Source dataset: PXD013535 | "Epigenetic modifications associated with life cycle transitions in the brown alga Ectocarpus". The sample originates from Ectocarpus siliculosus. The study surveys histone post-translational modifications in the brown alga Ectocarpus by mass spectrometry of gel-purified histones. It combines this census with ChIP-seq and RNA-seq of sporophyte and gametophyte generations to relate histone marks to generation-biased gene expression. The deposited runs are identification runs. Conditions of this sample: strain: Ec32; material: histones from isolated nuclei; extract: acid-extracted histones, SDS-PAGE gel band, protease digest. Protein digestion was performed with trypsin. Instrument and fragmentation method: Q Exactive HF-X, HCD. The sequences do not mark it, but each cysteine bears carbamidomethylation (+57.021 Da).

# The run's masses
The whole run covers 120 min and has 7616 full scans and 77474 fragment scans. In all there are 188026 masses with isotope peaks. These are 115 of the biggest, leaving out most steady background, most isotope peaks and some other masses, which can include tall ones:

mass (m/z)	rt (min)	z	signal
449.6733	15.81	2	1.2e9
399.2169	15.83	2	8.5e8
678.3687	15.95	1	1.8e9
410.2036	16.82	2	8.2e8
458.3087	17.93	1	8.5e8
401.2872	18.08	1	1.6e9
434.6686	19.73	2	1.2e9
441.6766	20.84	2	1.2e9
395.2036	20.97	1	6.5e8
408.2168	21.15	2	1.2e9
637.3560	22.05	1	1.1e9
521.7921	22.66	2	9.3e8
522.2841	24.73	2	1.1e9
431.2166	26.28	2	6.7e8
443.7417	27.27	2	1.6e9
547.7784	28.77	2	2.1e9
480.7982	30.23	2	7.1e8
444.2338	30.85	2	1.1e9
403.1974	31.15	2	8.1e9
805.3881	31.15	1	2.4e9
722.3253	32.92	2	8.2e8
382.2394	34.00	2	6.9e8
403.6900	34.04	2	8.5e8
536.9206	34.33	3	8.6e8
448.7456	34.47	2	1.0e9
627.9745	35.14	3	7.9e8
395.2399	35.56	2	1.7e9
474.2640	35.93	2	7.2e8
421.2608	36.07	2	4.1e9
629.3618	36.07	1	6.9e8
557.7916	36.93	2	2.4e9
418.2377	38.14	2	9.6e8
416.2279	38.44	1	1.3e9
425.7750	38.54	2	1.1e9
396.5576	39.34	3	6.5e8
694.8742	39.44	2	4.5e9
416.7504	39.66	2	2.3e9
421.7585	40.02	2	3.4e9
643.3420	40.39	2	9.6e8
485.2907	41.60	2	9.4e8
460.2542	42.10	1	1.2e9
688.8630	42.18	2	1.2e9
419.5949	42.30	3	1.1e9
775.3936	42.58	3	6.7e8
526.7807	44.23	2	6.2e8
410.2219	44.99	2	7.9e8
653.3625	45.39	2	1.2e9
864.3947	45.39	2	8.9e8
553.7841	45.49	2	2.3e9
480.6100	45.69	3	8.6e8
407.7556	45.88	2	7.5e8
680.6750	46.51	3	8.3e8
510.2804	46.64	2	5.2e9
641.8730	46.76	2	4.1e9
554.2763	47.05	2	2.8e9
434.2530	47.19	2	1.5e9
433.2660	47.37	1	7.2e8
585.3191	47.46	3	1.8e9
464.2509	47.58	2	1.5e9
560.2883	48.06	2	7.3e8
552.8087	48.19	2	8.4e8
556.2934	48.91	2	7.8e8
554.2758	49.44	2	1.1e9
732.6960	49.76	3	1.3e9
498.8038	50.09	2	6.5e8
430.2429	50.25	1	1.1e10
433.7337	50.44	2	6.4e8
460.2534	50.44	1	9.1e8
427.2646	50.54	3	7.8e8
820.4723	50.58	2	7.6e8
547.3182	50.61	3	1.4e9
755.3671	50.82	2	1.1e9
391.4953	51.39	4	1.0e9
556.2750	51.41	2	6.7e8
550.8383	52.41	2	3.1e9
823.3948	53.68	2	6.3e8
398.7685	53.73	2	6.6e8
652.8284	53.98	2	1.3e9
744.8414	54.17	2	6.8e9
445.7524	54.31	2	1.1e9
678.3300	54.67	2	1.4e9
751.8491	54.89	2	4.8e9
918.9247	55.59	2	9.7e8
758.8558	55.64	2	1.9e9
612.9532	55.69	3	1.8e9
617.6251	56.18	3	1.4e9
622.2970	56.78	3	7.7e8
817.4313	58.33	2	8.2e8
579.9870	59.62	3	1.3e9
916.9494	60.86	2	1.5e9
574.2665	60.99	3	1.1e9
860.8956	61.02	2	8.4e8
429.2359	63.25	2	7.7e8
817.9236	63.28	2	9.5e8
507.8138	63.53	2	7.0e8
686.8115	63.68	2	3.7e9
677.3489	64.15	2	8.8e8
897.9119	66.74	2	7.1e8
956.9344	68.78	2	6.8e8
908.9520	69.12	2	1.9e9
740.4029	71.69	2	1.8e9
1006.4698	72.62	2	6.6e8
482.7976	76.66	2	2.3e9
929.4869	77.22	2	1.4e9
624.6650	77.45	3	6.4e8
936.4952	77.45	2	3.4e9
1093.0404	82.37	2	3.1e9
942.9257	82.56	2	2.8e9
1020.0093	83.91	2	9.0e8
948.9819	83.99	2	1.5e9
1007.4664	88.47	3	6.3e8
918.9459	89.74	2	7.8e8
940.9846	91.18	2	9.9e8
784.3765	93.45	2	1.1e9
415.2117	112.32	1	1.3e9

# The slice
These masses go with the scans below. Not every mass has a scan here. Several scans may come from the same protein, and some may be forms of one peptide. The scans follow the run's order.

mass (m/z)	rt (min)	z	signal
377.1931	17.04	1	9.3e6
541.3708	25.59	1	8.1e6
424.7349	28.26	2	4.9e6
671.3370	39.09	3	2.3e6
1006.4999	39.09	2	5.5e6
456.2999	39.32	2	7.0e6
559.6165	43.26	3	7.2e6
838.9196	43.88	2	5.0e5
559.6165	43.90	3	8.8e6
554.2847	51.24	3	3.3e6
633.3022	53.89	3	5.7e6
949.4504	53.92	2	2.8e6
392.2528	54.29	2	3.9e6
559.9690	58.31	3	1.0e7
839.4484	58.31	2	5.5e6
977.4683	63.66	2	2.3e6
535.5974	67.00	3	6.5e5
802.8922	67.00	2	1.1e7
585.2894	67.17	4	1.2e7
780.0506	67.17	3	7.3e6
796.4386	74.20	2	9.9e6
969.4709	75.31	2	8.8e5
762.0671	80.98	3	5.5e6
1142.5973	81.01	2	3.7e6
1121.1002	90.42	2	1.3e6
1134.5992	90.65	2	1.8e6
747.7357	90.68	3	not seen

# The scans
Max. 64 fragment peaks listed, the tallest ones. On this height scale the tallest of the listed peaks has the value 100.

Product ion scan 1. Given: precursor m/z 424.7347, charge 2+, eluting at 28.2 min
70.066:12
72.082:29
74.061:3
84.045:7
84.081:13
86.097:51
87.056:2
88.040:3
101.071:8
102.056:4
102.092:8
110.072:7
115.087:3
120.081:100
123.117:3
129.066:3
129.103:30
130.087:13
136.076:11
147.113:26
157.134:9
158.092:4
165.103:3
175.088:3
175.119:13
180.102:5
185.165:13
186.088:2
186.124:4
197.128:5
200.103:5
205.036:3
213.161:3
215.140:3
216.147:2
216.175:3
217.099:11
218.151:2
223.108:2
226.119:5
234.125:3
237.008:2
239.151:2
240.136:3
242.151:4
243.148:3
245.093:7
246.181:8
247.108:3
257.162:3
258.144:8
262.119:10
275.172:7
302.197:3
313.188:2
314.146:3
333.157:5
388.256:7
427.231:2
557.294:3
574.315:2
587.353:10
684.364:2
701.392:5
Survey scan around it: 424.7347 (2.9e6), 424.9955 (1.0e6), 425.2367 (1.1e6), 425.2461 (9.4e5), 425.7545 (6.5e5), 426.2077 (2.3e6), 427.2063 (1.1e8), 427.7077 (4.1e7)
Assigned peaks: y1 147.113 | y2 275.172 | y3 388.256 | y5 587.353 | y6 701.392 | b2 262.119 | b3 333.157 | y1-18 129.103 | y1-17 130.087 | y2-18 257.162 | y2-17 258.144 | y6-17 684.364 | b2-17 245.093 | a2 234.125 | int(NA-28) 158.092 | int(NA) 186.088 | int(AQ) 200.103 | int(QL) 242.151 | int(AQL) 313.188 | int(NAQ) 314.146 | int(NAQL) 427.231 | Q-17 immonium 84.045 | K-17 immonium 84.081 | L/I immonium 86.097 | N immonium 87.056 | Q immonium 101.071 | F immonium 120.081
Best hit: FNAQLQK (99%)
Protein: NADH dehydrogenase [ubiquinone] 1 alpha subcomplex subunit 13 (Esi_0035_0036, D7FYS9)

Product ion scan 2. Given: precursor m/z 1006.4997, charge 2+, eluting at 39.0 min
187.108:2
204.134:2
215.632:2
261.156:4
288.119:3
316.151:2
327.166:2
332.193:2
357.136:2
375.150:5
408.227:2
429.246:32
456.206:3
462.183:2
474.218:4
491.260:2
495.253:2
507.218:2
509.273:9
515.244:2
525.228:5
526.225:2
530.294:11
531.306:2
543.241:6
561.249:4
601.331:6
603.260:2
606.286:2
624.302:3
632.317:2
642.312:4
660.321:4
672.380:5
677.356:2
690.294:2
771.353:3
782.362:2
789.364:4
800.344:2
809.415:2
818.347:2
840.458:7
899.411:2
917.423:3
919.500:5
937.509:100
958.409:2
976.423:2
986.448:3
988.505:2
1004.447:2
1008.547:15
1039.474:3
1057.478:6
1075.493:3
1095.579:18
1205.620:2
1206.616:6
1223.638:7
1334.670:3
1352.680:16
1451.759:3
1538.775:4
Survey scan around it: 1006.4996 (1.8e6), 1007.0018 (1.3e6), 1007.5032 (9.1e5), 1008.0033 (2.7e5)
Assigned peaks: y2 204.134 | y3 261.156 | y4 332.193 | y5 429.246 | y6 530.294 | y7 601.331 | y10 840.458 | y11 937.509 | y12 1008.547 | y13 1095.579 | y14 1223.638 | y15 1352.680 | y16 1451.759 | y17 1538.775 | b2 187.108 | b5 474.218 | b6 561.249 | b7 660.321 | b8 789.364 | b9 917.423 | b10 1004.447 | b11 1075.493 | y11-18 919.500 | y14-18 1205.620 | y14-17 1206.616 | y15-18 1334.670 | b4-18 327.166 | b5-18 456.206 | b6-18 543.241 | b7-18 642.312 | b8-18 771.353 | b9-18 899.411 | b10-18 986.448 | b11-18 1057.478 | int(TGE) 288.119 | int(ESV) 316.151 | int(STGE) 375.150 | int(PPAAA) 408.227 | int(PPAAAT) 509.273
Best hit: VSTGESVEQSAPPAAATPAGGK (99%)
Protein: NADP-dependent oxidoreductase domain-containing protein (Esi_0341_0018, D7FYC6)

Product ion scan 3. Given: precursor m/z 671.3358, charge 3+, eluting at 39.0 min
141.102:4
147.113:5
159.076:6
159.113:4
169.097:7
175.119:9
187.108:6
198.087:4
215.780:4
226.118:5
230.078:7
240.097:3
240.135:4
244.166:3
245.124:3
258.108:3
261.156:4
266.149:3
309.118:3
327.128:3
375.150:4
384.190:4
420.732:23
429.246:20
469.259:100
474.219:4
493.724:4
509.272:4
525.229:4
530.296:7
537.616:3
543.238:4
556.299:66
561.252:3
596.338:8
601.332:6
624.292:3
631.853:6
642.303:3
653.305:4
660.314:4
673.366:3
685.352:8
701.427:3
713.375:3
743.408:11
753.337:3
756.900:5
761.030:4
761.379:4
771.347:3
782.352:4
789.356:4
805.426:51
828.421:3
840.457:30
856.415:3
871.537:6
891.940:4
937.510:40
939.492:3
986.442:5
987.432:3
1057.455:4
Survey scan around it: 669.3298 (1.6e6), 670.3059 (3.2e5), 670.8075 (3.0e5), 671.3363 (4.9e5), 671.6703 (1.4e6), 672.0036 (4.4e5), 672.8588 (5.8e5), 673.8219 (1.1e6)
The same neutral mass as scan 2, at another charge and at about the same time. Shared peaks include scan 2's b7, b8, y3, y5, y6, y7, y10 and y11.
Assigned peaks: y1 147.113 | y3 261.156 | y5 429.246 | y6 530.296 | y7 601.332 | y9 743.408 | y10 840.457 | y10^2 420.732 | y11 937.510 | y11^2 469.259 | b2 187.108 | b5 474.219 | b6 561.252 | b7 660.314 | b8 789.356 | y17-17^2 761.379 | b2-18 169.097 | b6-18 543.238 | b8-18 771.347 | b10-18 986.442 | b10-17 987.432 | a2 159.113 | int(TG) 159.076 | int(PAG) 226.118 | int(EQ-18) 240.097 | int(PAA) 240.135 | int(EQ) 258.108 | int(APP) 266.149 | int(STGE) 375.150 | int(QSAP) 384.190 | int(PPAAAT) 509.272
Best hit: VSTGESVEQSAPPAAATPAGGK (99%)
Protein: NADP-dependent oxidoreductase domain-containing protein (Esi_0341_0018, D7FYC6)

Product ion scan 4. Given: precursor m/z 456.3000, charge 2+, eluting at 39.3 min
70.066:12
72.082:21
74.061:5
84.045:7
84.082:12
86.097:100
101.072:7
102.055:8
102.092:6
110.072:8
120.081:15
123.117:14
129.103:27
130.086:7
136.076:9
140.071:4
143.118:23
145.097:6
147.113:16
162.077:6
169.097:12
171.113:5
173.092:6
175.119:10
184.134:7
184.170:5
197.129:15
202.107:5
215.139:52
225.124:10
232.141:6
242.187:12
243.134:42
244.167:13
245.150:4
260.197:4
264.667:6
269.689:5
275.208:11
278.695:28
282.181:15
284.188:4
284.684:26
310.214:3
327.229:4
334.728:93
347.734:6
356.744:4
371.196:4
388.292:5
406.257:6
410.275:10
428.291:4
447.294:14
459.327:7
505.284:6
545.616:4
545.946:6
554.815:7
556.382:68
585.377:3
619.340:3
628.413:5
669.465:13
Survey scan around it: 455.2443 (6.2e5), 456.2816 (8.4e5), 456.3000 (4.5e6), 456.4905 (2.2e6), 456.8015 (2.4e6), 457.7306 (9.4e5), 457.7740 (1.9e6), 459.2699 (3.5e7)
Assigned peaks: y1 147.113 | y2 275.208 | y3 388.292 | y4 459.327 | y5 556.382 | y5^2 278.695 | y6 669.465 | b2 243.134 | y1-18 129.103 | y1-17 130.086 | b2-18 225.124 | a1 102.055 | a2 215.139 | precursor-18^2 447.294 | int(PA) 169.097 | int(LK) 242.187 | int(LPA) 282.181 | int(PALK) 410.275 | P immonium 70.066 | E-18 immonium 84.045 | K-17 immonium 84.082 | L/I immonium 86.097
Best hit: ELLPALKK (95%)
Protein: NADP-dependent oxidoreductase domain-containing protein (Esi_0341_0018, D7FYC6)

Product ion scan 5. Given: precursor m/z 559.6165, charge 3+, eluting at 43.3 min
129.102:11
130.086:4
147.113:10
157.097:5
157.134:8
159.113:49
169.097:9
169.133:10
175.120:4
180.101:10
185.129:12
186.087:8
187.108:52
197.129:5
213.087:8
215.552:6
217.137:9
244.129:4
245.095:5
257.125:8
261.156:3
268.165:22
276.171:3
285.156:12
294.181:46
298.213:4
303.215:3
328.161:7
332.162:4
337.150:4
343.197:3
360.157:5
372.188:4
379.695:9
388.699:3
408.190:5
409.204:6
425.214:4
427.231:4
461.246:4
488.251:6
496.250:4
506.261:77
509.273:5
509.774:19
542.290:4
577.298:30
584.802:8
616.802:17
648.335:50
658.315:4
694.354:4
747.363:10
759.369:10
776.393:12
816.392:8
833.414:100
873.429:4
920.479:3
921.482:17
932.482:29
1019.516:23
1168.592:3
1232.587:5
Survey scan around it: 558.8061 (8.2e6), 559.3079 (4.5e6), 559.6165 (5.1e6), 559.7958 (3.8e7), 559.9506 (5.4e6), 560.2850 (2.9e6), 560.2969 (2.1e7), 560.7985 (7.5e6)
Assigned peaks: y1 147.113 | y2 303.215 | y6 747.363 | y10 1232.587 | y10^2 616.802 | b2 185.129 | b3 298.213 | y1-18 129.102 | y1-17 130.086 | y5-18 658.315 | y10-64 1168.592 | y10-64^2 584.802 | b4-18 427.231 | a2 157.134
Best hit: IALM(+15.99)PM(+15.99)LQAEEDRK (90%)
Protein: NADH dehydrogenase [ubiquinone] 1 alpha subcomplex subunit 13 (Esi_0035_0036, D7FYS9)
Further peaks fit a co-eluting peptide: VSVGQAAPDFK, 2+, precursor 559.80. Ions: b2 187.108 | y2 294.181 | b4 343.197 | y4 506.261 | b6 542.290 | y5 577.298 | y6 648.335 | y7 776.393 | y8 833.414 | y9 932.482 | y10 1019.516

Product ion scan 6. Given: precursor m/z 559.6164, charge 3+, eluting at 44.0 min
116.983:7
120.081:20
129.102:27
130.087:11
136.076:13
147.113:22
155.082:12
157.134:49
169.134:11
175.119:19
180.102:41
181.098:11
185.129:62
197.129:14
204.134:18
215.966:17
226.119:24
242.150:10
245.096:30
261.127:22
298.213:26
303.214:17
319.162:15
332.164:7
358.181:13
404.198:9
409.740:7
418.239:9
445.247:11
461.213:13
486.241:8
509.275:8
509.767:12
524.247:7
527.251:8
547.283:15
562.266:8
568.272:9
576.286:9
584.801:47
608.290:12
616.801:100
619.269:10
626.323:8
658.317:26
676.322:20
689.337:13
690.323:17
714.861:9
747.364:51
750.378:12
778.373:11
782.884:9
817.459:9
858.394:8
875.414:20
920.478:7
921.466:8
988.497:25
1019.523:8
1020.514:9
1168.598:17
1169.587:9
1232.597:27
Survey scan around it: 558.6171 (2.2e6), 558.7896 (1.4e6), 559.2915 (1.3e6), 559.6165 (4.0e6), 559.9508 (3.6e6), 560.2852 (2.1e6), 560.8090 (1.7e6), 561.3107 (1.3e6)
The same precursor as scan 5. The peaks in common include that scan's b2, b3, y1, y2, y6, y10 and y10^2.
Assigned peaks: y1 147.113 | y2 303.214 | y3 418.239 | y4 547.283 | y5 676.322 | y6 747.364 | y7 875.414 | y8 988.497 | y9^2 568.272 | y10 1232.597 | y10^2 616.801 | y11^2 690.323 | b2 185.129 | b3 298.213 | b4 445.247 | b6 689.337 | y1-18 129.102 | y1-17 130.087 | y5-18 658.317 | y7-17 858.394 | y8-17^2 486.241 | y10-64 1168.598 | y10-64^2 584.801 | y10-17^2 608.290 | a2 157.134 | int(LQ) 242.150 | int(M(+15.99)P) 245.096 | int(LM(+15.99)) 261.127 | int(ALM(+15.99)) 332.164 | int(LM(+15.99)P) 358.181
Best hit: IALM(+15.99)PM(+15.99)LQAEEDRK (99%)
Protein: NADH dehydrogenase [ubiquinone] 1 alpha subcomplex subunit 13 (Esi_0035_0036, D7FYS9)

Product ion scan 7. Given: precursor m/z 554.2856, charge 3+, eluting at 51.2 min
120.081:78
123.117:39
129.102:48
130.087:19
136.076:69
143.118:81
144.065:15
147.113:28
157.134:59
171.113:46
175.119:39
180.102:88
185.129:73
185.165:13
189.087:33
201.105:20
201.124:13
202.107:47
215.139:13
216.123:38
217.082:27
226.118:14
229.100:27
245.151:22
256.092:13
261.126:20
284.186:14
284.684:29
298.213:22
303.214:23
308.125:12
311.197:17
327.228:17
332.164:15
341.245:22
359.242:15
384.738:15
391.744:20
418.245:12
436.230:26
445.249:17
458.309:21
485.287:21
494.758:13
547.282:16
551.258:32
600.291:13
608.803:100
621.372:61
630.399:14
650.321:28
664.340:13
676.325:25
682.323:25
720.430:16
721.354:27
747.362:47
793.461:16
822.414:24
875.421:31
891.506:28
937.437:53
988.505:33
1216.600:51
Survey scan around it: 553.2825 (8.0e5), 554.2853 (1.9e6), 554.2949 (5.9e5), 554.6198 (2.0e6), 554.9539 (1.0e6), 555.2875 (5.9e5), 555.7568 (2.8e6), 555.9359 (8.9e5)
Relative to scan 6, the neutral mass is about 15.99 Da lighter. Recurring here: scan 6's y1, y2, y3, y4, y5, y6, y7 and y8. Shifted by that mass, divided by the ion's charge: that scan's y10 to 1216.600, y10^2 to 608.803, y11^2 to 682.323.
Assigned peaks: y1 147.113 | y2 303.214 | y3 418.245 | y4 547.282 | y5 676.325 | y6 747.362 | y7 875.421 | y8 988.505 | y8^2 494.758 | y10 1216.600 | y10^2 608.803 | y11^2 682.323 | b2 185.129 | b3 298.213 | b4 445.249 | y1-18 129.102 | y1-17 130.087 | y10-17^2 600.291 | y11-64^2 650.321 | a2 157.134 | int(ALM(+15.99)) 332.164
Best hit: IALM(+15.99)PMLQAEEDRK (99%)
Protein: NADH dehydrogenase [ubiquinone] 1 alpha subcomplex subunit 13 (Esi_0035_0036, D7FYS9)

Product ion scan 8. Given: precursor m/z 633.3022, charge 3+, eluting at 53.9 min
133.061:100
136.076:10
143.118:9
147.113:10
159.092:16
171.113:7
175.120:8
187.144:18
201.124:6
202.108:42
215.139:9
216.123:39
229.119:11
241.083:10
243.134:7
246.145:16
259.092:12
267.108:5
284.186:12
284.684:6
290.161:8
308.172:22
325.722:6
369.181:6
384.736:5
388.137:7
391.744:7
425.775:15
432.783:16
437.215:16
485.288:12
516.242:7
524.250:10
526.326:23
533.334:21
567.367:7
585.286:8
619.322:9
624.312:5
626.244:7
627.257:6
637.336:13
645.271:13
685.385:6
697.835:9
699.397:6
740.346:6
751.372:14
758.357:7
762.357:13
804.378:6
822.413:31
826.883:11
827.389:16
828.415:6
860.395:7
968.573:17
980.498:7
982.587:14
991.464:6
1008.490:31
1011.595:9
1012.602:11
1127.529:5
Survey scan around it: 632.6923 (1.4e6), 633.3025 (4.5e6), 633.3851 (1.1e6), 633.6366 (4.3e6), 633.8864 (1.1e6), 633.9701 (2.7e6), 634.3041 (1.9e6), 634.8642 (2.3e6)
Assigned peaks: y1 133.061 | y2 246.145 | b2 171.113 | b3 308.172 | b4 437.215 | b5 524.250 | b6 637.336 | b7 751.372 | b8 822.413 | b9 1008.490 | b12^2 697.835 | b13^2 762.357 | b14^2 826.883 | y2-17 229.119 | b3-18 290.161 | b6-18 619.322 | b9-17 991.464 | b11-18^2 624.312 | a2 143.118 | a9 980.498 | int(SL) 201.124 | int(EL-28) 215.139 | int(EE-18) 241.083 | int(EL) 243.134 | int(EE) 259.092 | int(HE) 267.108 | int(EEE) 388.137 | W immonium 159.092 | b14^2 13C 827.389
Best hit: GLHESLNAWKEEEELN (99%)
Protein: NADH dehydrogenase [ubiquinone] 1 alpha subcomplex subunit 13 (Esi_0035_0036, D7FYS9)

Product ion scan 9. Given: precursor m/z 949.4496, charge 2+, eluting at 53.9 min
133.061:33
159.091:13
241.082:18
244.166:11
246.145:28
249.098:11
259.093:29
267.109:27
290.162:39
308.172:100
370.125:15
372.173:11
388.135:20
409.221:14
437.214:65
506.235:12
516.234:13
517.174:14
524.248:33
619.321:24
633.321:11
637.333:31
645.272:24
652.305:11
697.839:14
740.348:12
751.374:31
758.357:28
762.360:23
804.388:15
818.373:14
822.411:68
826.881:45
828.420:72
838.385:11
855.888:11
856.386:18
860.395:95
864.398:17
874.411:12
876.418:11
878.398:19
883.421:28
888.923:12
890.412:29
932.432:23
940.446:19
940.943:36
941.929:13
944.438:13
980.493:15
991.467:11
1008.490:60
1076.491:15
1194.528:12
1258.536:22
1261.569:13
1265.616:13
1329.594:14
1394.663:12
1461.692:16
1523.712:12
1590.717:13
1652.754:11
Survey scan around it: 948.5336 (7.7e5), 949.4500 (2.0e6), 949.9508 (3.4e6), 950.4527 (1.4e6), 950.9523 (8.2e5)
Same neutral mass as scan 8, in a different charge state and at about the same time. Recurring here: that scan's b7, b8, b9, b12^2, b13^2, b14^2, y1 and y2.
Assigned peaks: y1 133.061 | y2 246.145 | y7 890.412 | y8 1076.491 | y10 1261.569 | y12 1461.692 | y13 1590.717 | y14^2 864.398 | b3 308.172 | b4 437.214 | b5 524.248 | b6 637.333 | b7 751.374 | b8 822.411 | b9 1008.490 | b11^2 633.321 | b12 1394.663 | b12^2 697.839 | b13 1523.712 | b13^2 762.360 | b14 1652.754 | b14^2 826.881 | b15^2 883.421 | y14-17^2 855.888 | b3-18 290.162 | b5-18 506.235 | b6-18 619.321 | b9-17 991.467 | b14-17^2 818.373 | b15-18^2 874.411 | a4 409.221 | a9 980.493 | precursor-18^2 940.446 | precursor-17^2 940.943 | int(EE-18) 241.082 | int(HE-18) 249.098 | int(EE) 259.093 | int(HE) 267.109 | int(EEE-18) 370.125 | int(EEE) 388.135 | int(KEEE) 516.234 | int(EEEE) 517.174 | W immonium 159.091 | y14-17^2 13C 856.386
Best hit: GLHESLNAWKEEEELN (99%)
Protein: NADH dehydrogenase [ubiquinone] 1 alpha subcomplex subunit 13 (Esi_0035_0036, D7FYS9)

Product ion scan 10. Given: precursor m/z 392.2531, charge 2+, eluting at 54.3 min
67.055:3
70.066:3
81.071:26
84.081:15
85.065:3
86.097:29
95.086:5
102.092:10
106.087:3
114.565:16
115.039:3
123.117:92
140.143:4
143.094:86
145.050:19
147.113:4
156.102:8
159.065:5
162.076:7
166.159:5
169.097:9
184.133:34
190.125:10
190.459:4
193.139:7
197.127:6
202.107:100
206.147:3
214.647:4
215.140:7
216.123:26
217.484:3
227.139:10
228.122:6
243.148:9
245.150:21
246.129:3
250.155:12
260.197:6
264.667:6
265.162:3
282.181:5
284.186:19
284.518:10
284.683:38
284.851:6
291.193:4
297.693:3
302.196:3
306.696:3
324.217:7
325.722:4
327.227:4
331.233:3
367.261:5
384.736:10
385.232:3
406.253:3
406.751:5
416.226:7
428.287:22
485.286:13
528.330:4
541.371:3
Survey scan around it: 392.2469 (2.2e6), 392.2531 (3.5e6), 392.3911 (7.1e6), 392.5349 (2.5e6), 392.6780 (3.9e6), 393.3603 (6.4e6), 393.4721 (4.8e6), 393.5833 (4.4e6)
Against scan 4, the neutral mass is about 128.09 Da lighter. Recurring here: scan 4's y1. Moved by the same mass, divided by the ion's charge: scan 4's y3 to 260.197 (y2 here), y4 to 331.233 (y3 here), y5 to 428.287 (y4 here), y5^2 to 214.647 (y4^2 here), y6 to 541.371 (y5 here).
Assigned peaks: y1 147.113 | y2 260.197 | y3 331.233 | y4 428.287 | y4^2 214.647 | y5 541.371 | a2 215.140 | P immonium 70.066 | K-17 immonium 84.081 | L/I immonium 86.097
Best hit: ELLPALK (75%)
Protein: NADP-dependent oxidoreductase domain-containing protein (Esi_0341_0018, D7FYC6), if the peptide is right

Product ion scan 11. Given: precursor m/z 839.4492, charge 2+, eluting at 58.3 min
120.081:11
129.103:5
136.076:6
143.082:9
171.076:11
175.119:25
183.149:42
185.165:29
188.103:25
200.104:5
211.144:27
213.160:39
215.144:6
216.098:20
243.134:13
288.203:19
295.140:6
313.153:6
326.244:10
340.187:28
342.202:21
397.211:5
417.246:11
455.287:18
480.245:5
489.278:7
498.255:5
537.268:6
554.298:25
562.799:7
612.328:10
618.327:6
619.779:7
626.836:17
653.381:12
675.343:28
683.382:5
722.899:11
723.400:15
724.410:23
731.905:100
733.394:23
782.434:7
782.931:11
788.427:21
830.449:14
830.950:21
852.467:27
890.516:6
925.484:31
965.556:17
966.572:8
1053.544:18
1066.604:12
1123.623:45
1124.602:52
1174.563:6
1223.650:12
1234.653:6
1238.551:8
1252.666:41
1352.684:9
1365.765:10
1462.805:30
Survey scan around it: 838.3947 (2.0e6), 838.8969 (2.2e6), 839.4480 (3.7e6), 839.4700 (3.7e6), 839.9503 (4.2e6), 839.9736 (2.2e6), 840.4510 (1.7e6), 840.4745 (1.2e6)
Assigned peaks: y1 175.119 | y2 288.203 | y3 417.246 | y5 653.381 | y6 724.410 | y7 852.467 | y8 965.556 | y9 1066.604 | y10 1123.623 | y11 1252.666 | y11^2 626.836 | y12 1365.765 | y12^2 683.382 | y13 1462.805 | y13^2 731.905 | y14^2 782.434 | b2 216.098 | b3 313.153 | b11 1124.602 | y11-18 1234.653 | y11-17^2 618.327 | y13-18^2 722.899 | y13-17^2 723.400 | b3-18 295.140 | b5-18 537.268 | a2 188.103 | precursor-18^2 830.449 | int(PI-28) 183.149 | int(QA) 200.104 | int(PI) 211.144 | int(IE) 243.134 | int(PIE) 340.187 | int(PIEG) 397.211 | int(PIEGT) 498.255 | y14^2 13C 782.931 | precursor-18^2 13C 830.950
Best hit: NTPIEGTLQAVHELR (99%)
Protein: NADP-dependent oxidoreductase domain-containing protein (Esi_0341_0018, D7FYC6)

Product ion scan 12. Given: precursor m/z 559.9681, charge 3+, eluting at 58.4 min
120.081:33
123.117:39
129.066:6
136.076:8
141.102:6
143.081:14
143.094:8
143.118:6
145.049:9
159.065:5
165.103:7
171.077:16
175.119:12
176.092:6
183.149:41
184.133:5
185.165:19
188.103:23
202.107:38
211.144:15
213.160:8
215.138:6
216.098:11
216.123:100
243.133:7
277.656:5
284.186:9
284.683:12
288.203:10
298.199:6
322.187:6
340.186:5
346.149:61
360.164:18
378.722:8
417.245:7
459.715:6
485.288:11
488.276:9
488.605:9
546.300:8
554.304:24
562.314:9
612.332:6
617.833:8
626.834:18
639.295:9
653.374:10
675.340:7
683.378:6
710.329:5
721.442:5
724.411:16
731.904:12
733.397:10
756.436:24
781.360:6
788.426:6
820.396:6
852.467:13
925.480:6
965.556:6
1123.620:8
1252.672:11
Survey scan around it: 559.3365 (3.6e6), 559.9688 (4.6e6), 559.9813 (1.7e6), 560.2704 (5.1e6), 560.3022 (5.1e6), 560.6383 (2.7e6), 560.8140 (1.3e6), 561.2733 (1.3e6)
The same neutral mass as scan 11, in a different charge state and at about the same time. Shared peaks include scan 11's y6, y7, y8, y10, y11, y11^2, y12^2 and y13^2.
Assigned peaks: y1 175.119 | y2 288.203 | y3 417.245 | y4 554.304 | y4^2 277.656 | y5 653.374 | y6 724.411 | y7 852.467 | y8 965.556 | y10 1123.620 | y10^2 562.314 | y11 1252.672 | y11^2 626.834 | y12^2 683.378 | y13^2 731.904 | b2 216.098 | y11-18^2 617.833 | a2 188.103 | int(PIE) 340.186
Best hit: NTPIEGTLQAVHELR (99%)
Protein: NADP-dependent oxidoreductase domain-containing protein (Esi_0341_0018, D7FYC6)

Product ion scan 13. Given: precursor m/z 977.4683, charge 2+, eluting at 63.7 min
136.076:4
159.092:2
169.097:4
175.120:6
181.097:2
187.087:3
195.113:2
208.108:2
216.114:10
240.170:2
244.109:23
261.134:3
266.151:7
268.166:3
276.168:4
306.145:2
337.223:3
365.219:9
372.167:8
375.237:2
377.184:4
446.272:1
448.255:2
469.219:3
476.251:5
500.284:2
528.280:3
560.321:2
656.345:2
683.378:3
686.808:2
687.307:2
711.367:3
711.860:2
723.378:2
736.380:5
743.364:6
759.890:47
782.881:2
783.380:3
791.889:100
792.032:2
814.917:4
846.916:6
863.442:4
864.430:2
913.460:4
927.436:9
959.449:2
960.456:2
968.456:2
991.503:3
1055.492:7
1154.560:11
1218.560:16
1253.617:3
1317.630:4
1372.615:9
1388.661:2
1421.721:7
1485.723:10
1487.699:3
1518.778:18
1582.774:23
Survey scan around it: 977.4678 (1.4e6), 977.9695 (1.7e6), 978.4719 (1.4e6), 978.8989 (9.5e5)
Assigned peaks: y1 175.120 | y2 276.168 | y3 375.237 | y4 446.272 | y5 560.321 | y6 723.378 | y8 927.436 | y9 1055.492 | y10 1218.560 | y11 1317.630 | y12 1388.661 | y13 1485.723 | y13^2 743.364 | y14 1582.774 | y14^2 791.889 | b2 244.109 | b3 372.167 | b4 469.219 | b7 736.380 | y8-64 863.442 | y9-64 991.503 | y10-64 1154.560 | y13-64 1421.721 | y13-64^2 711.367 | y14-64 1518.778 | y14-64^2 759.890 | y14-18^2 782.881 | y14-17^2 783.380 | y15-18^2 846.916 | a2 216.114 | precursor-18^2 968.456 | int(PA) 169.097 | int(PP) 195.113 | int(PPA) 266.151 | int(PAV) 268.166 | int(PPAV) 365.219 | int(PPAVY) 528.280 | int(PPAVYQ) 656.345 | Y immonium 136.076 | W immonium 159.092
Best hit: GWQPPAVYQGM(+15.99)YNAVTR (99%)
Protein: NADP-dependent oxidoreductase domain-containing protein (Esi_0341_0018, D7FYC6)

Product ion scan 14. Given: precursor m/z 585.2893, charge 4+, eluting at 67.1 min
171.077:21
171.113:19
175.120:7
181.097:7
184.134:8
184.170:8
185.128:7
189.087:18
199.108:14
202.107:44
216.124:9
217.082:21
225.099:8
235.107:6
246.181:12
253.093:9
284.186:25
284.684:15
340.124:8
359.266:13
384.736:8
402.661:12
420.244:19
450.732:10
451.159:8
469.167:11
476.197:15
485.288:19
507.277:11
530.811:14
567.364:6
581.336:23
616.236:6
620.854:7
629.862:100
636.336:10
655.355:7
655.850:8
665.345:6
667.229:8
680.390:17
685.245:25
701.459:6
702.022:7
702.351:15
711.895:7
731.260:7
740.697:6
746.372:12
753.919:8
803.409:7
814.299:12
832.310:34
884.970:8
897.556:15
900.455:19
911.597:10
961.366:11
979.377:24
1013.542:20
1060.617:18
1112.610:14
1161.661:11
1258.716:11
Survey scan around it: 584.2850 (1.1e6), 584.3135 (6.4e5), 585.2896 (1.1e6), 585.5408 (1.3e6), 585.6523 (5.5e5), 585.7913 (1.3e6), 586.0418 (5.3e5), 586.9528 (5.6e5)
Assigned peaks: y2 246.181 | y3 359.266 | y8 897.556 | y9 1060.617 | y9^2 530.811 | y10 1161.661 | y10^2 581.336 | y11 1258.716 | y11^2 629.862 | y11^3 420.244 | y12^2 680.390 | y13^2 753.919 | y15^2 884.970 | y19^3 746.372 | b2 217.082 | b6 685.245 | b7 832.310 | b8 979.377 | y11-18^2 620.854 | b6-18 667.229 | b7-18 814.299 | b8-18 961.366 | a2 189.087 | int(GL) 171.113 | int(TP-18) 181.097 | int(TP) 199.108 | int(SH) 225.099 | int(HD) 253.093 | int(SHD) 340.124 | int(DESH) 469.167
Best hit: TDESHDFFTPTYGLRPDLVK (99%)
Protein: NADP-dependent oxidoreductase domain-containing protein (Esi_0341_0018, D7FYC6)

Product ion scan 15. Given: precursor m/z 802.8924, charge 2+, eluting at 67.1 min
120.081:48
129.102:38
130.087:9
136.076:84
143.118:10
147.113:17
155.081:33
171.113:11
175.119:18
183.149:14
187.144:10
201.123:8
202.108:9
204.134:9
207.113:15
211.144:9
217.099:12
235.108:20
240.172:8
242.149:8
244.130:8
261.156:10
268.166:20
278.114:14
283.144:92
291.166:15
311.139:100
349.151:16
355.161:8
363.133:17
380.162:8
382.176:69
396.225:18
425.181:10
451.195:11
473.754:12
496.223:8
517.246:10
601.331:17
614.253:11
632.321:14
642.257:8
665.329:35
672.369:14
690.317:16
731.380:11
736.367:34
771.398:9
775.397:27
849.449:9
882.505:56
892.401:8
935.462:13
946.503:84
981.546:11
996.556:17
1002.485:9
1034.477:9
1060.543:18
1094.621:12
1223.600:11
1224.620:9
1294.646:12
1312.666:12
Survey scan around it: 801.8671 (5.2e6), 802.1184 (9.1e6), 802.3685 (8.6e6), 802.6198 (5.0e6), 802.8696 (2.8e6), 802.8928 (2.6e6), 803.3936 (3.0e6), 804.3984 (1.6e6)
Assigned peaks: y1 147.113 | y2 204.134 | y3 291.166 | y7 665.329 | y8 736.367 | y9 849.449 | y10 946.503 | y10^2 473.754 | y11 1060.543 | y12 1223.600 | y13 1294.646 | b2 311.139 | b3 382.176 | y1-18 129.102 | y1-17 130.087 | y7-64 601.331 | y8-64 672.369 | y10-64 882.505 | b5-17 642.257 | a2 283.144 | int(PL-28) 183.149 | int(LS) 201.123 | int(YA-28) 207.113 | int(PL) 211.144 | int(YA) 235.108 | int(LAG) 242.149 | int(YN) 278.114 | int(AYN) 349.151 | int(NPLA) 396.225 | F immonium 120.081 | Y immonium 136.076
Best hit: FYAYNPLAGGM(+15.99)LSGK (99%)
Protein: NADP-dependent oxidoreductase domain-containing protein (Esi_0341_0018, D7FYC6)

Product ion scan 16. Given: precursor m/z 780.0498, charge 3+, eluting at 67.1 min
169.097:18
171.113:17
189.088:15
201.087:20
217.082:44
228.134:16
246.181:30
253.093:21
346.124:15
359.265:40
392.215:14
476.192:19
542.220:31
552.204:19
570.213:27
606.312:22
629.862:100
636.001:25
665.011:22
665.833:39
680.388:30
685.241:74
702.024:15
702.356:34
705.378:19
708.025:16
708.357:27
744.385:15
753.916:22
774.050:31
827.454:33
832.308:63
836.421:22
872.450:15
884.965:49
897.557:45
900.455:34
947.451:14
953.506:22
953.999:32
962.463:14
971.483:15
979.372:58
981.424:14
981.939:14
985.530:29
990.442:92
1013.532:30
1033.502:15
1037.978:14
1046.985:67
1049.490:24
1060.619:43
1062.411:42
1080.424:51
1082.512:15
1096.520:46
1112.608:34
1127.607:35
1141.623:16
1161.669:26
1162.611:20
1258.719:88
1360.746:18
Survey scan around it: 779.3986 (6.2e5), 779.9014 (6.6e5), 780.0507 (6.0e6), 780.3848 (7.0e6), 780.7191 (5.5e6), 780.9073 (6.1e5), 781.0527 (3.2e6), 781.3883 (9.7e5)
The same neutral mass as scan 14, in a different charge state and at about the same time. Recurring here: scan 14's y8, y9, y10, y11, y11^2, y12^2, y13^2 and y15^2.
Assigned peaks: y2 246.181 | y3 359.265 | y8 897.557 | y9 1060.619 | y10 1161.669 | y11 1258.719 | y11^2 629.862 | y12^2 680.388 | y13^2 753.916 | y14^2 827.454 | y15^2 884.965 | y16^2 953.506 | y17^3 665.011 | y18^3 708.025 | b2 217.082 | b3 346.124 | b5 570.213 | b6 685.241 | b7 832.308 | b8 979.372 | b9 1080.424 | b17^2 990.442 | b18^2 1046.985 | b19^2 1096.520 | b5-18 552.204 | b9-18 1062.411 | b17-18^2 981.424 | b17-17^2 981.939 | b18-18^2 1037.978 | a2 189.088 | a5 542.220 | precursor-18^3 774.050 | int(GL) 171.113 | int(HD) 253.093 | y18^3 13C 708.357
Best hit: TDESHDFFTPTYGLRPDLVK (99%)
Protein: NADP-dependent oxidoreductase domain-containing protein (Esi_0341_0018, D7FYC6)
Further peaks fit a co-eluting peptide: EALM(+15.99)TTVHAMTATQMVVDGTSK, 3+, precursor 780.04. Ions: b2 201.087 | y4 392.215 | y6 606.312 | y7 705.378 | y8 836.421

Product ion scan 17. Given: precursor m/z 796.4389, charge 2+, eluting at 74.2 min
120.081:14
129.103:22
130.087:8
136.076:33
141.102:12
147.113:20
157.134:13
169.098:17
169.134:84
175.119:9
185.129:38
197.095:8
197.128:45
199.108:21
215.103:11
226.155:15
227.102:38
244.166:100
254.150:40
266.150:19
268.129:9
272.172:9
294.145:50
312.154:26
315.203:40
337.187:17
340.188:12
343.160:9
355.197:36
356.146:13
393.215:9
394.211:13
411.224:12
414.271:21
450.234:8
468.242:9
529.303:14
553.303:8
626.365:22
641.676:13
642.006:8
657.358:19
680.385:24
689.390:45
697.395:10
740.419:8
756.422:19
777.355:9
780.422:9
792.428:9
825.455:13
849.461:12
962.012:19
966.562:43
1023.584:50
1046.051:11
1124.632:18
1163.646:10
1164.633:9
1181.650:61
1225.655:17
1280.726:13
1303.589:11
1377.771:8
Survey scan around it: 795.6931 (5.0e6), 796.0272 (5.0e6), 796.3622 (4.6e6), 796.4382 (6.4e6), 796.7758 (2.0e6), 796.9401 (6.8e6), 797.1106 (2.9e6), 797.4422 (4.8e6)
Assigned peaks: y1 147.113 | y2 244.166 | y3 315.203 | y4 414.271 | y5 529.303 | y6 657.358 | y7 756.422 | y9 966.562 | y10 1023.584 | y11 1124.632 | y12 1181.650 | y13 1280.726 | y14 1377.771 | y14^2 689.390 | b2 215.103 | b3 312.154 | b4 411.224 | b5 468.242 | y1-18 129.103 | y1-17 130.087 | y2-18 226.155 | y12-18 1163.646 | y12-17 1164.633 | y14-18^2 680.385 | b2-18 197.095 | b3-18 294.145 | b4-18 393.215 | b5-18 450.234 | int(AP-28) 141.102 | int(AP) 169.098 | int(PV-28) 169.134 | int(PV) 197.128 | int(TP) 199.108 | int(PVG) 254.150 | int(VQD) 343.160 | int(TPVG) 355.197
Best hit: (+42.01)-ATPVGTGPIVQDVAPK (99%)
Protein: NADH dehydrogenase [ubiquinone] 1 alpha subcomplex subunit 13 (Esi_0035_0036, D7FYS9)

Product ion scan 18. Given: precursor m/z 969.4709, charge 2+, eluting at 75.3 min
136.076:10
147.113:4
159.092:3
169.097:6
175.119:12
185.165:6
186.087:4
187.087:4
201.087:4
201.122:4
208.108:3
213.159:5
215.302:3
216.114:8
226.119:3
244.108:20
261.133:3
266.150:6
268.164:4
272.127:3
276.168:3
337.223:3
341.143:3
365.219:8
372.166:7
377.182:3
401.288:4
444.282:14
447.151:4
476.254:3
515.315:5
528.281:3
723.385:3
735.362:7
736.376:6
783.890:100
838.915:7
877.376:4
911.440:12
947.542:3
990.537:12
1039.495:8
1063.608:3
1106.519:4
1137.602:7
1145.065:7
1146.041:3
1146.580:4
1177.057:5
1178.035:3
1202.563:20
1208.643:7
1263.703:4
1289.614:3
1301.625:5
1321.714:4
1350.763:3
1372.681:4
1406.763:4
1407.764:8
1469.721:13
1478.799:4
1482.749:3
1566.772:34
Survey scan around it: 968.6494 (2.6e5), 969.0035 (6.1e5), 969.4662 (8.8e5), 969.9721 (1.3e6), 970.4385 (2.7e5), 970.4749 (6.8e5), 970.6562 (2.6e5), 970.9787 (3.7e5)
Compared with scan 13, this peptide measures about 15.99 Da lighter. Recurring here: that scan's b2, b3, b7, y1, y2 and y6. Shifted by that mass: scan 13's y8 to 911.440, y9 to 1039.495, y10 to 1202.563, y11 to 1301.625, y13 to 1469.721.
Assigned peaks: y1 175.119 | y2 276.168 | y6 723.385 | y8 911.440 | y9 1039.495 | y10 1202.563 | y11 1301.625 | y13 1469.721 | y13^2 735.362 | y14 1566.772 | y14^2 783.890 | b2 244.108 | b3 372.166 | b7 736.376 | y15-18^2 838.915 | a2 216.114 | int(PA) 169.097 | int(QG) 186.087 | int(VT) 201.122 | int(QP) 226.119 | int(PPA) 266.150 | int(PAV) 268.164 | int(PPAV) 365.219 | int(PPAVY) 528.281 | Y immonium 136.076 | W immonium 159.092
Best hit: GWQPPAVYQGMYNAVTR (99%)
Protein: NADP-dependent oxidoreductase domain-containing protein (Esi_0341_0018, D7FYC6)

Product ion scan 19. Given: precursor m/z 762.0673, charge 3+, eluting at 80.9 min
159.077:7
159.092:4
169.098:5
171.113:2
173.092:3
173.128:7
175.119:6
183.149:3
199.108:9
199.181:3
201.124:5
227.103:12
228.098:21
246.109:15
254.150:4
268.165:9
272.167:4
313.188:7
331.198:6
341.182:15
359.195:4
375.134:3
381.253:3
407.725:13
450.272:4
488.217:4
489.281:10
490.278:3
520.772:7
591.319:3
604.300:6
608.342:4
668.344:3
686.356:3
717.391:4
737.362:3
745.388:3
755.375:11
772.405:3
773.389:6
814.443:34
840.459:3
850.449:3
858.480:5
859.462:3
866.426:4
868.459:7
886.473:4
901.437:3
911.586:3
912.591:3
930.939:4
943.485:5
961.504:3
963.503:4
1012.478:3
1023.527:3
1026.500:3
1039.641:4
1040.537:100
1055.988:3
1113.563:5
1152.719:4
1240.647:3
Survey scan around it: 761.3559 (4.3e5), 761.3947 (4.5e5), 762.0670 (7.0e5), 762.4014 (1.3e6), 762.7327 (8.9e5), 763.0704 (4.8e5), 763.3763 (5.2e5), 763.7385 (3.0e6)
Assigned peaks: y1 175.119 | y5 489.281 | y6 604.300 | y7 717.391 | y8 814.443 | y8^2 407.725 | y9 943.485 | y10 1040.537 | y10^2 520.772 | y12 1240.647 | y15^2 773.389 | y19^2 963.503 | b2 159.077 | b3 246.109 | b4 359.195 | b3-18 228.098 | b4-18 341.182 | b7-18 608.342 | b12-18 1113.563 | a4 331.198 | int(PA) 169.098 | int(AV) 171.113 | int(TA) 173.092 | int(SI-28) 173.128 | int(PE-28) 199.108 | int(SI) 201.124 | int(PE) 227.103 | int(PAV) 268.165 | int(IPAV) 381.253
Best hit: SASIPAVLGTM(+15.99)SIPEPLDTAAAR (99%)
Protein: NADP-dependent oxidoreductase domain-containing protein (Esi_0341_0018, D7FYC6)

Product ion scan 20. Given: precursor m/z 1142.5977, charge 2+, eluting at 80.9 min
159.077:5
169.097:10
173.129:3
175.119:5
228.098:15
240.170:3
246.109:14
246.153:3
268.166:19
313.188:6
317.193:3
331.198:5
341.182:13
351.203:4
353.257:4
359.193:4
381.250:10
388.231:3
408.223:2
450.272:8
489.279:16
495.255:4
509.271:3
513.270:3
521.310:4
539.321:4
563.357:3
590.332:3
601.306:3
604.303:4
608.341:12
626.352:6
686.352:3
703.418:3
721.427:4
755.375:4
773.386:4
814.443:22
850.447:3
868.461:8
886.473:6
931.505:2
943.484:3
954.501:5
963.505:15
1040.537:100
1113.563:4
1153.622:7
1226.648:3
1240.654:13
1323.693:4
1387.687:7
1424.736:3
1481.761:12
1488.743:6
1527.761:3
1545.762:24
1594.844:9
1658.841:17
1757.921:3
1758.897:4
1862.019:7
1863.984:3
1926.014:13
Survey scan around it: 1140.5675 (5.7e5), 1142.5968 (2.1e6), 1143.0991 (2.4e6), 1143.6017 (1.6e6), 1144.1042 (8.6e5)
Same neutral mass as scan 19, at another charge and at about the same time. Shared peaks include that scan's y5, y6, y8, y9, y10, y12, y15^2 and y19^2.
Assigned peaks: y1 175.119 | y2 246.153 | y3 317.193 | y4 388.231 | y5 489.279 | y6 604.303 | y8 814.443 | y9 943.484 | y10 1040.537 | y11 1153.622 | y12 1240.654 | y13 1387.687 | y14 1488.743 | y15 1545.762 | y15^2 773.386 | y16 1658.841 | y17 1757.921 | y19 1926.014 | y19^2 963.505 | b2 159.077 | b3 246.109 | b4 359.193 | b7 626.352 | y14-64 1424.736 | y15-64 1481.761 | y15-18 1527.761 | y16-64 1594.844 | y19-64^2 931.505 | y19-18^2 954.501 | b3-18 228.098 | b4-18 341.182 | b6-18 509.271 | b7-18 608.341 | b8-18 721.427 | b12-18 1113.563 | b13-18 1226.648 | b14-18 1323.693 | a4 331.198 | int(PA) 169.097 | int(PAV) 268.166 | int(IPAV) 381.250 | int(PAVLGT) 539.321
Best hit: SASIPAVLGTM(+15.99)SIPEPLDTAAAR (99%)
Protein: NADP-dependent oxidoreductase domain-containing protein (Esi_0341_0018, D7FYC6)

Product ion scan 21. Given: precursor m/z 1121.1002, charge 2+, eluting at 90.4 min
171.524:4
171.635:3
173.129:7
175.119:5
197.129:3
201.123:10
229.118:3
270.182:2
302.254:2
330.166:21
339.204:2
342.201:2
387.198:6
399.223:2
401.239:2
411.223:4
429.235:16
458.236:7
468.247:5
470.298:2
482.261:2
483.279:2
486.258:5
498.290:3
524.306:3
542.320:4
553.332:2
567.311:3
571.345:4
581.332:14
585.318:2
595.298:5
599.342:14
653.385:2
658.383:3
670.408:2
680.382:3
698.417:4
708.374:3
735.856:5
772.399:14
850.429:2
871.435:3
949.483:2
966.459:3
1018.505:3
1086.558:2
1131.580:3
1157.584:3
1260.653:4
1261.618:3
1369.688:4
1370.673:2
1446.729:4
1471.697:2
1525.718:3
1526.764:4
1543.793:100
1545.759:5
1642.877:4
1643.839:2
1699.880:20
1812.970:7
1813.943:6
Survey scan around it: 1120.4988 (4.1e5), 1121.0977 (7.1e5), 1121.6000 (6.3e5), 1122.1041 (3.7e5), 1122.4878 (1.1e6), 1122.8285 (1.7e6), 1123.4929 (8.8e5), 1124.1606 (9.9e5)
Assigned peaks: y1 175.119 | y3 387.198 | y4 458.236 | y5 595.298 | y6 708.374 | y7 871.435 | y8 1018.505 | y9 1131.580 | y10 1260.653 | y12 1446.729 | y13 1543.793 | y13^2 772.399 | y14 1642.877 | y15 1699.880 | y16 1812.970 | b2 201.123 | b3 330.166 | b4 429.235 | b5 542.320 | b6 599.342 | b7 698.417 | y13-17 1526.764 | b4-18 411.223 | b5-18 524.306 | b6-18 581.332 | a2 173.129 | a4 401.239 | a6 571.345 | int(VP) 197.129 | int(EV) 229.118 | int(VLG) 270.182 | int(IEV) 342.201 | int(EVLG) 399.223
Best hit: SIEVLGVPSVELFYLHAPDR (99%)
Protein: NADP-dependent oxidoreductase domain-containing protein (Esi_0341_0018, D7FYC6)

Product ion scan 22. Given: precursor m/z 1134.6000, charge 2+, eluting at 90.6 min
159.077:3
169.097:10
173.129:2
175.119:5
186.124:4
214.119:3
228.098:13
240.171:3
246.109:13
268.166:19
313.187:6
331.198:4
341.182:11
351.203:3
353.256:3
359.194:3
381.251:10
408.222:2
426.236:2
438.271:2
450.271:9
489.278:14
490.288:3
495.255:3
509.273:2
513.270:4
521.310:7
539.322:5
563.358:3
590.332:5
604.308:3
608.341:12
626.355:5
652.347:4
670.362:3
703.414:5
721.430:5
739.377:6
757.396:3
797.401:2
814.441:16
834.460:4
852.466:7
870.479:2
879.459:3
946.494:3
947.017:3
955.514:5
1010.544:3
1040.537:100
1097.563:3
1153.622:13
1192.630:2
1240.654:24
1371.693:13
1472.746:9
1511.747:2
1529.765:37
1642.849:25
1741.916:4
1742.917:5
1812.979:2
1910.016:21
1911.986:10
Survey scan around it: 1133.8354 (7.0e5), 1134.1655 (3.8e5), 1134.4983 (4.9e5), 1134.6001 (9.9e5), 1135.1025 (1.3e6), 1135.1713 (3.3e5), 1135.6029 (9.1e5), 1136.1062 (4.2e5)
Against scan 19, this peptide measures about 15.99 Da lighter. The peaks in common include that scan's b3, b4, y1, y5, y6, y8, y10 and y12. Moved by the same mass, divided by the ion's charge: that scan's y19^2 to 955.514.
Assigned peaks: y1 175.119 | y5 489.278 | y6 604.308 | y8 814.441 | y10 1040.537 | y11 1153.622 | y12 1240.654 | y13 1371.693 | y14 1472.746 | y15 1529.765 | y16 1642.849 | y17 1741.916 | y19 1910.016 | y19^2 955.514 | b2 159.077 | b3 246.109 | b4 359.194 | b7 626.355 | y15-18 1511.747 | y19-18^2 946.494 | b3-18 228.098 | b4-18 341.182 | b6-18 509.273 | b7-18 608.341 | b8-18 721.430 | b11-18 1010.544 | b12-18 1097.563 | a4 331.198 | int(PA) 169.097 | int(AAA) 214.119 | int(PAV) 268.166 | int(IPAV) 381.251 | int(PAVLG) 438.271 | int(PAVLGT) 539.322 | y17 13C 1742.917
Best hit: SASIPAVLGTMSIPEPLDTAAAR (99%)
Protein: NADP-dependent oxidoreductase domain-containing protein (Esi_0341_0018, D7FYC6)

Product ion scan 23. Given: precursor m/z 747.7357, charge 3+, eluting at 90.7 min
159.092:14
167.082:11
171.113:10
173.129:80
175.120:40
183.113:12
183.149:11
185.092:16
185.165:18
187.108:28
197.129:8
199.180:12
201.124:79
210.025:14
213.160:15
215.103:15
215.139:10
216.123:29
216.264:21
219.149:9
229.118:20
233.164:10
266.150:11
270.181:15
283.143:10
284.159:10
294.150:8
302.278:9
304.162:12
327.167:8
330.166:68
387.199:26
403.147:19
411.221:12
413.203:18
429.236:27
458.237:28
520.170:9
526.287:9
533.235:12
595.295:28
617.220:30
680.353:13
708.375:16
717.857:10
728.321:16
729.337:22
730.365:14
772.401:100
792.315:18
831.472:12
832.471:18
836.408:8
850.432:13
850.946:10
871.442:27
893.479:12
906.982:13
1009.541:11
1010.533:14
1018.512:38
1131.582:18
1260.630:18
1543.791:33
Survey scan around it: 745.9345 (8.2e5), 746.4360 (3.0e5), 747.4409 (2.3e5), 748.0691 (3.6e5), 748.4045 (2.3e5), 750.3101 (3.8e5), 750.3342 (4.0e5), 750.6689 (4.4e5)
Same neutral mass as scan 21, at another charge and at about the same time. Shared peaks include scan 21's y5, y6, y7, y8, y9, y10, y13 and y13^2.
Assigned peaks: y1 175.120 | y3 387.199 | y4 458.237 | y5 595.295 | y6 708.375 | y7 871.442 | y8 1018.512 | y9 1131.582 | y10 1260.630 | y11^2 680.353 | y13 1543.791 | y13^2 772.401 | y15^2 850.432 | y16^2 906.982 | b2 201.124 | b3 330.166 | b4 429.236 | b2-18 183.113 | b4-18 411.221 | a2 173.129 | int(PS-18) 167.082 | int(LG) 171.113 | int(PS) 185.092 | int(VL-28) 185.165 | int(SV) 187.108 | int(VP) 197.129 | int(VL) 213.160 | int(EV) 229.118 | int(VPS-18) 266.150 | int(VLG) 270.181 | int(VPS) 284.159 | int(PSVE) 413.203 | int(PSVEL) 526.287
Best hit: SIEVLGVPSVELFYLHAPDR (99%)
Protein: NADP-dependent oxidoreductase domain-containing protein (Esi_0341_0018, D7FYC6)

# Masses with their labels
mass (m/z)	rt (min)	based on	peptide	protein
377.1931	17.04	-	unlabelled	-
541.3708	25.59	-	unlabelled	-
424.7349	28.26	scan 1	FNAQLQK	NADH dehydrogenase [ubiquinone] 1 alpha subcomplex subunit 13 (D7FYS9)
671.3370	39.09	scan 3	VSTGESVEQSAPPAAATPAGGK	NADP-dependent oxidoreductase domain-containing protein (D7FYC6)
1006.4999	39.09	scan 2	VSTGESVEQSAPPAAATPAGGK	NADP-dependent oxidoreductase domain-containing protein (D7FYC6)
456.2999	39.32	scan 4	ELLPALKK	NADP-dependent oxidoreductase domain-containing protein (D7FYC6)
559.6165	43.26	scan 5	IALM(+15.99)PM(+15.99)LQAEEDRK	NADH dehydrogenase [ubiquinone] 1 alpha subcomplex subunit 13 (D7FYS9)
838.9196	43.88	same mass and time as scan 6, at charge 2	IALM(+15.99)PM(+15.99)LQAEEDRK	NADH dehydrogenase [ubiquinone] 1 alpha subcomplex subunit 13 (D7FYS9)
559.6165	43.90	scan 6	IALM(+15.99)PM(+15.99)LQAEEDRK	NADH dehydrogenase [ubiquinone] 1 alpha subcomplex subunit 13 (D7FYS9)
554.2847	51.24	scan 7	IALM(+15.99)PMLQAEEDRK	NADH dehydrogenase [ubiquinone] 1 alpha subcomplex subunit 13 (D7FYS9)
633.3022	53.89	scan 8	GLHESLNAWKEEEELN	NADH dehydrogenase [ubiquinone] 1 alpha subcomplex subunit 13 (D7FYS9)
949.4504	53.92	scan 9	GLHESLNAWKEEEELN	NADH dehydrogenase [ubiquinone] 1 alpha subcomplex subunit 13 (D7FYS9)
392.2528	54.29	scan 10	ELLPALK (uncertain)	NADP-dependent oxidoreductase domain-containing protein (D7FYC6), if the peptide is right
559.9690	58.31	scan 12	NTPIEGTLQAVHELR	NADP-dependent oxidoreductase domain-containing protein (D7FYC6)
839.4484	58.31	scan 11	NTPIEGTLQAVHELR	NADP-dependent oxidoreductase domain-containing protein (D7FYC6)
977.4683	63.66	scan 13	GWQPPAVYQGM(+15.99)YNAVTR	NADP-dependent oxidoreductase domain-containing protein (D7FYC6)
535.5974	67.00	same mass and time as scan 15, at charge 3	FYAYNPLAGGM(+15.99)LSGK	NADP-dependent oxidoreductase domain-containing protein (D7FYC6)
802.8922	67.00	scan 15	FYAYNPLAGGM(+15.99)LSGK	NADP-dependent oxidoreductase domain-containing protein (D7FYC6)
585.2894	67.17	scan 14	TDESHDFFTPTYGLRPDLVK	NADP-dependent oxidoreductase domain-containing protein (D7FYC6)
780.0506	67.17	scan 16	TDESHDFFTPTYGLRPDLVK	NADP-dependent oxidoreductase domain-containing protein (D7FYC6)
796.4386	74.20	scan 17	(+42.01)-ATPVGTGPIVQDVAPK	NADH dehydrogenase [ubiquinone] 1 alpha subcomplex subunit 13 (D7FYS9)
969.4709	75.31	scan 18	GWQPPAVYQGMYNAVTR	NADP-dependent oxidoreductase domain-containing protein (D7FYC6)
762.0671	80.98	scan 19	SASIPAVLGTM(+15.99)SIPEPLDTAAAR	NADP-dependent oxidoreductase domain-containing protein (D7FYC6)
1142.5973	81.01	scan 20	SASIPAVLGTM(+15.99)SIPEPLDTAAAR	NADP-dependent oxidoreductase domain-containing protein (D7FYC6)
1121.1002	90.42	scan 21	SIEVLGVPSVELFYLHAPDR	NADP-dependent oxidoreductase domain-containing protein (D7FYC6)
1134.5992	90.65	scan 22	SASIPAVLGTMSIPEPLDTAAAR	NADP-dependent oxidoreductase domain-containing protein (D7FYC6)
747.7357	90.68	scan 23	SIEVLGVPSVELFYLHAPDR	NADP-dependent oxidoreductase domain-containing protein (D7FYC6)

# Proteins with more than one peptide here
- Scans 1, 5, 6, 7, 8, 9 and 17: 4 peptides of NADH dehydrogenase [ubiquinone] 1 alpha subcomplex subunit 13 (Esi_0035_0036, D7FYS9). These scans cover residues 2-17, 74-87 and 94-116 of its 116 residues.
- Scans 2, 3, 4, 11, 12, 13, 14, 15, 16, 18, 19, 20, 21, 22 and 23: 8 peptides of NADP-dependent oxidoreductase domain-containing protein (Esi_0341_0018, D7FYC6). These scans cover residues 2-46, 95-114, 120-154, 183-199, 204-211 and 216-230 of its 348 residues. Scan 10 may belong here too.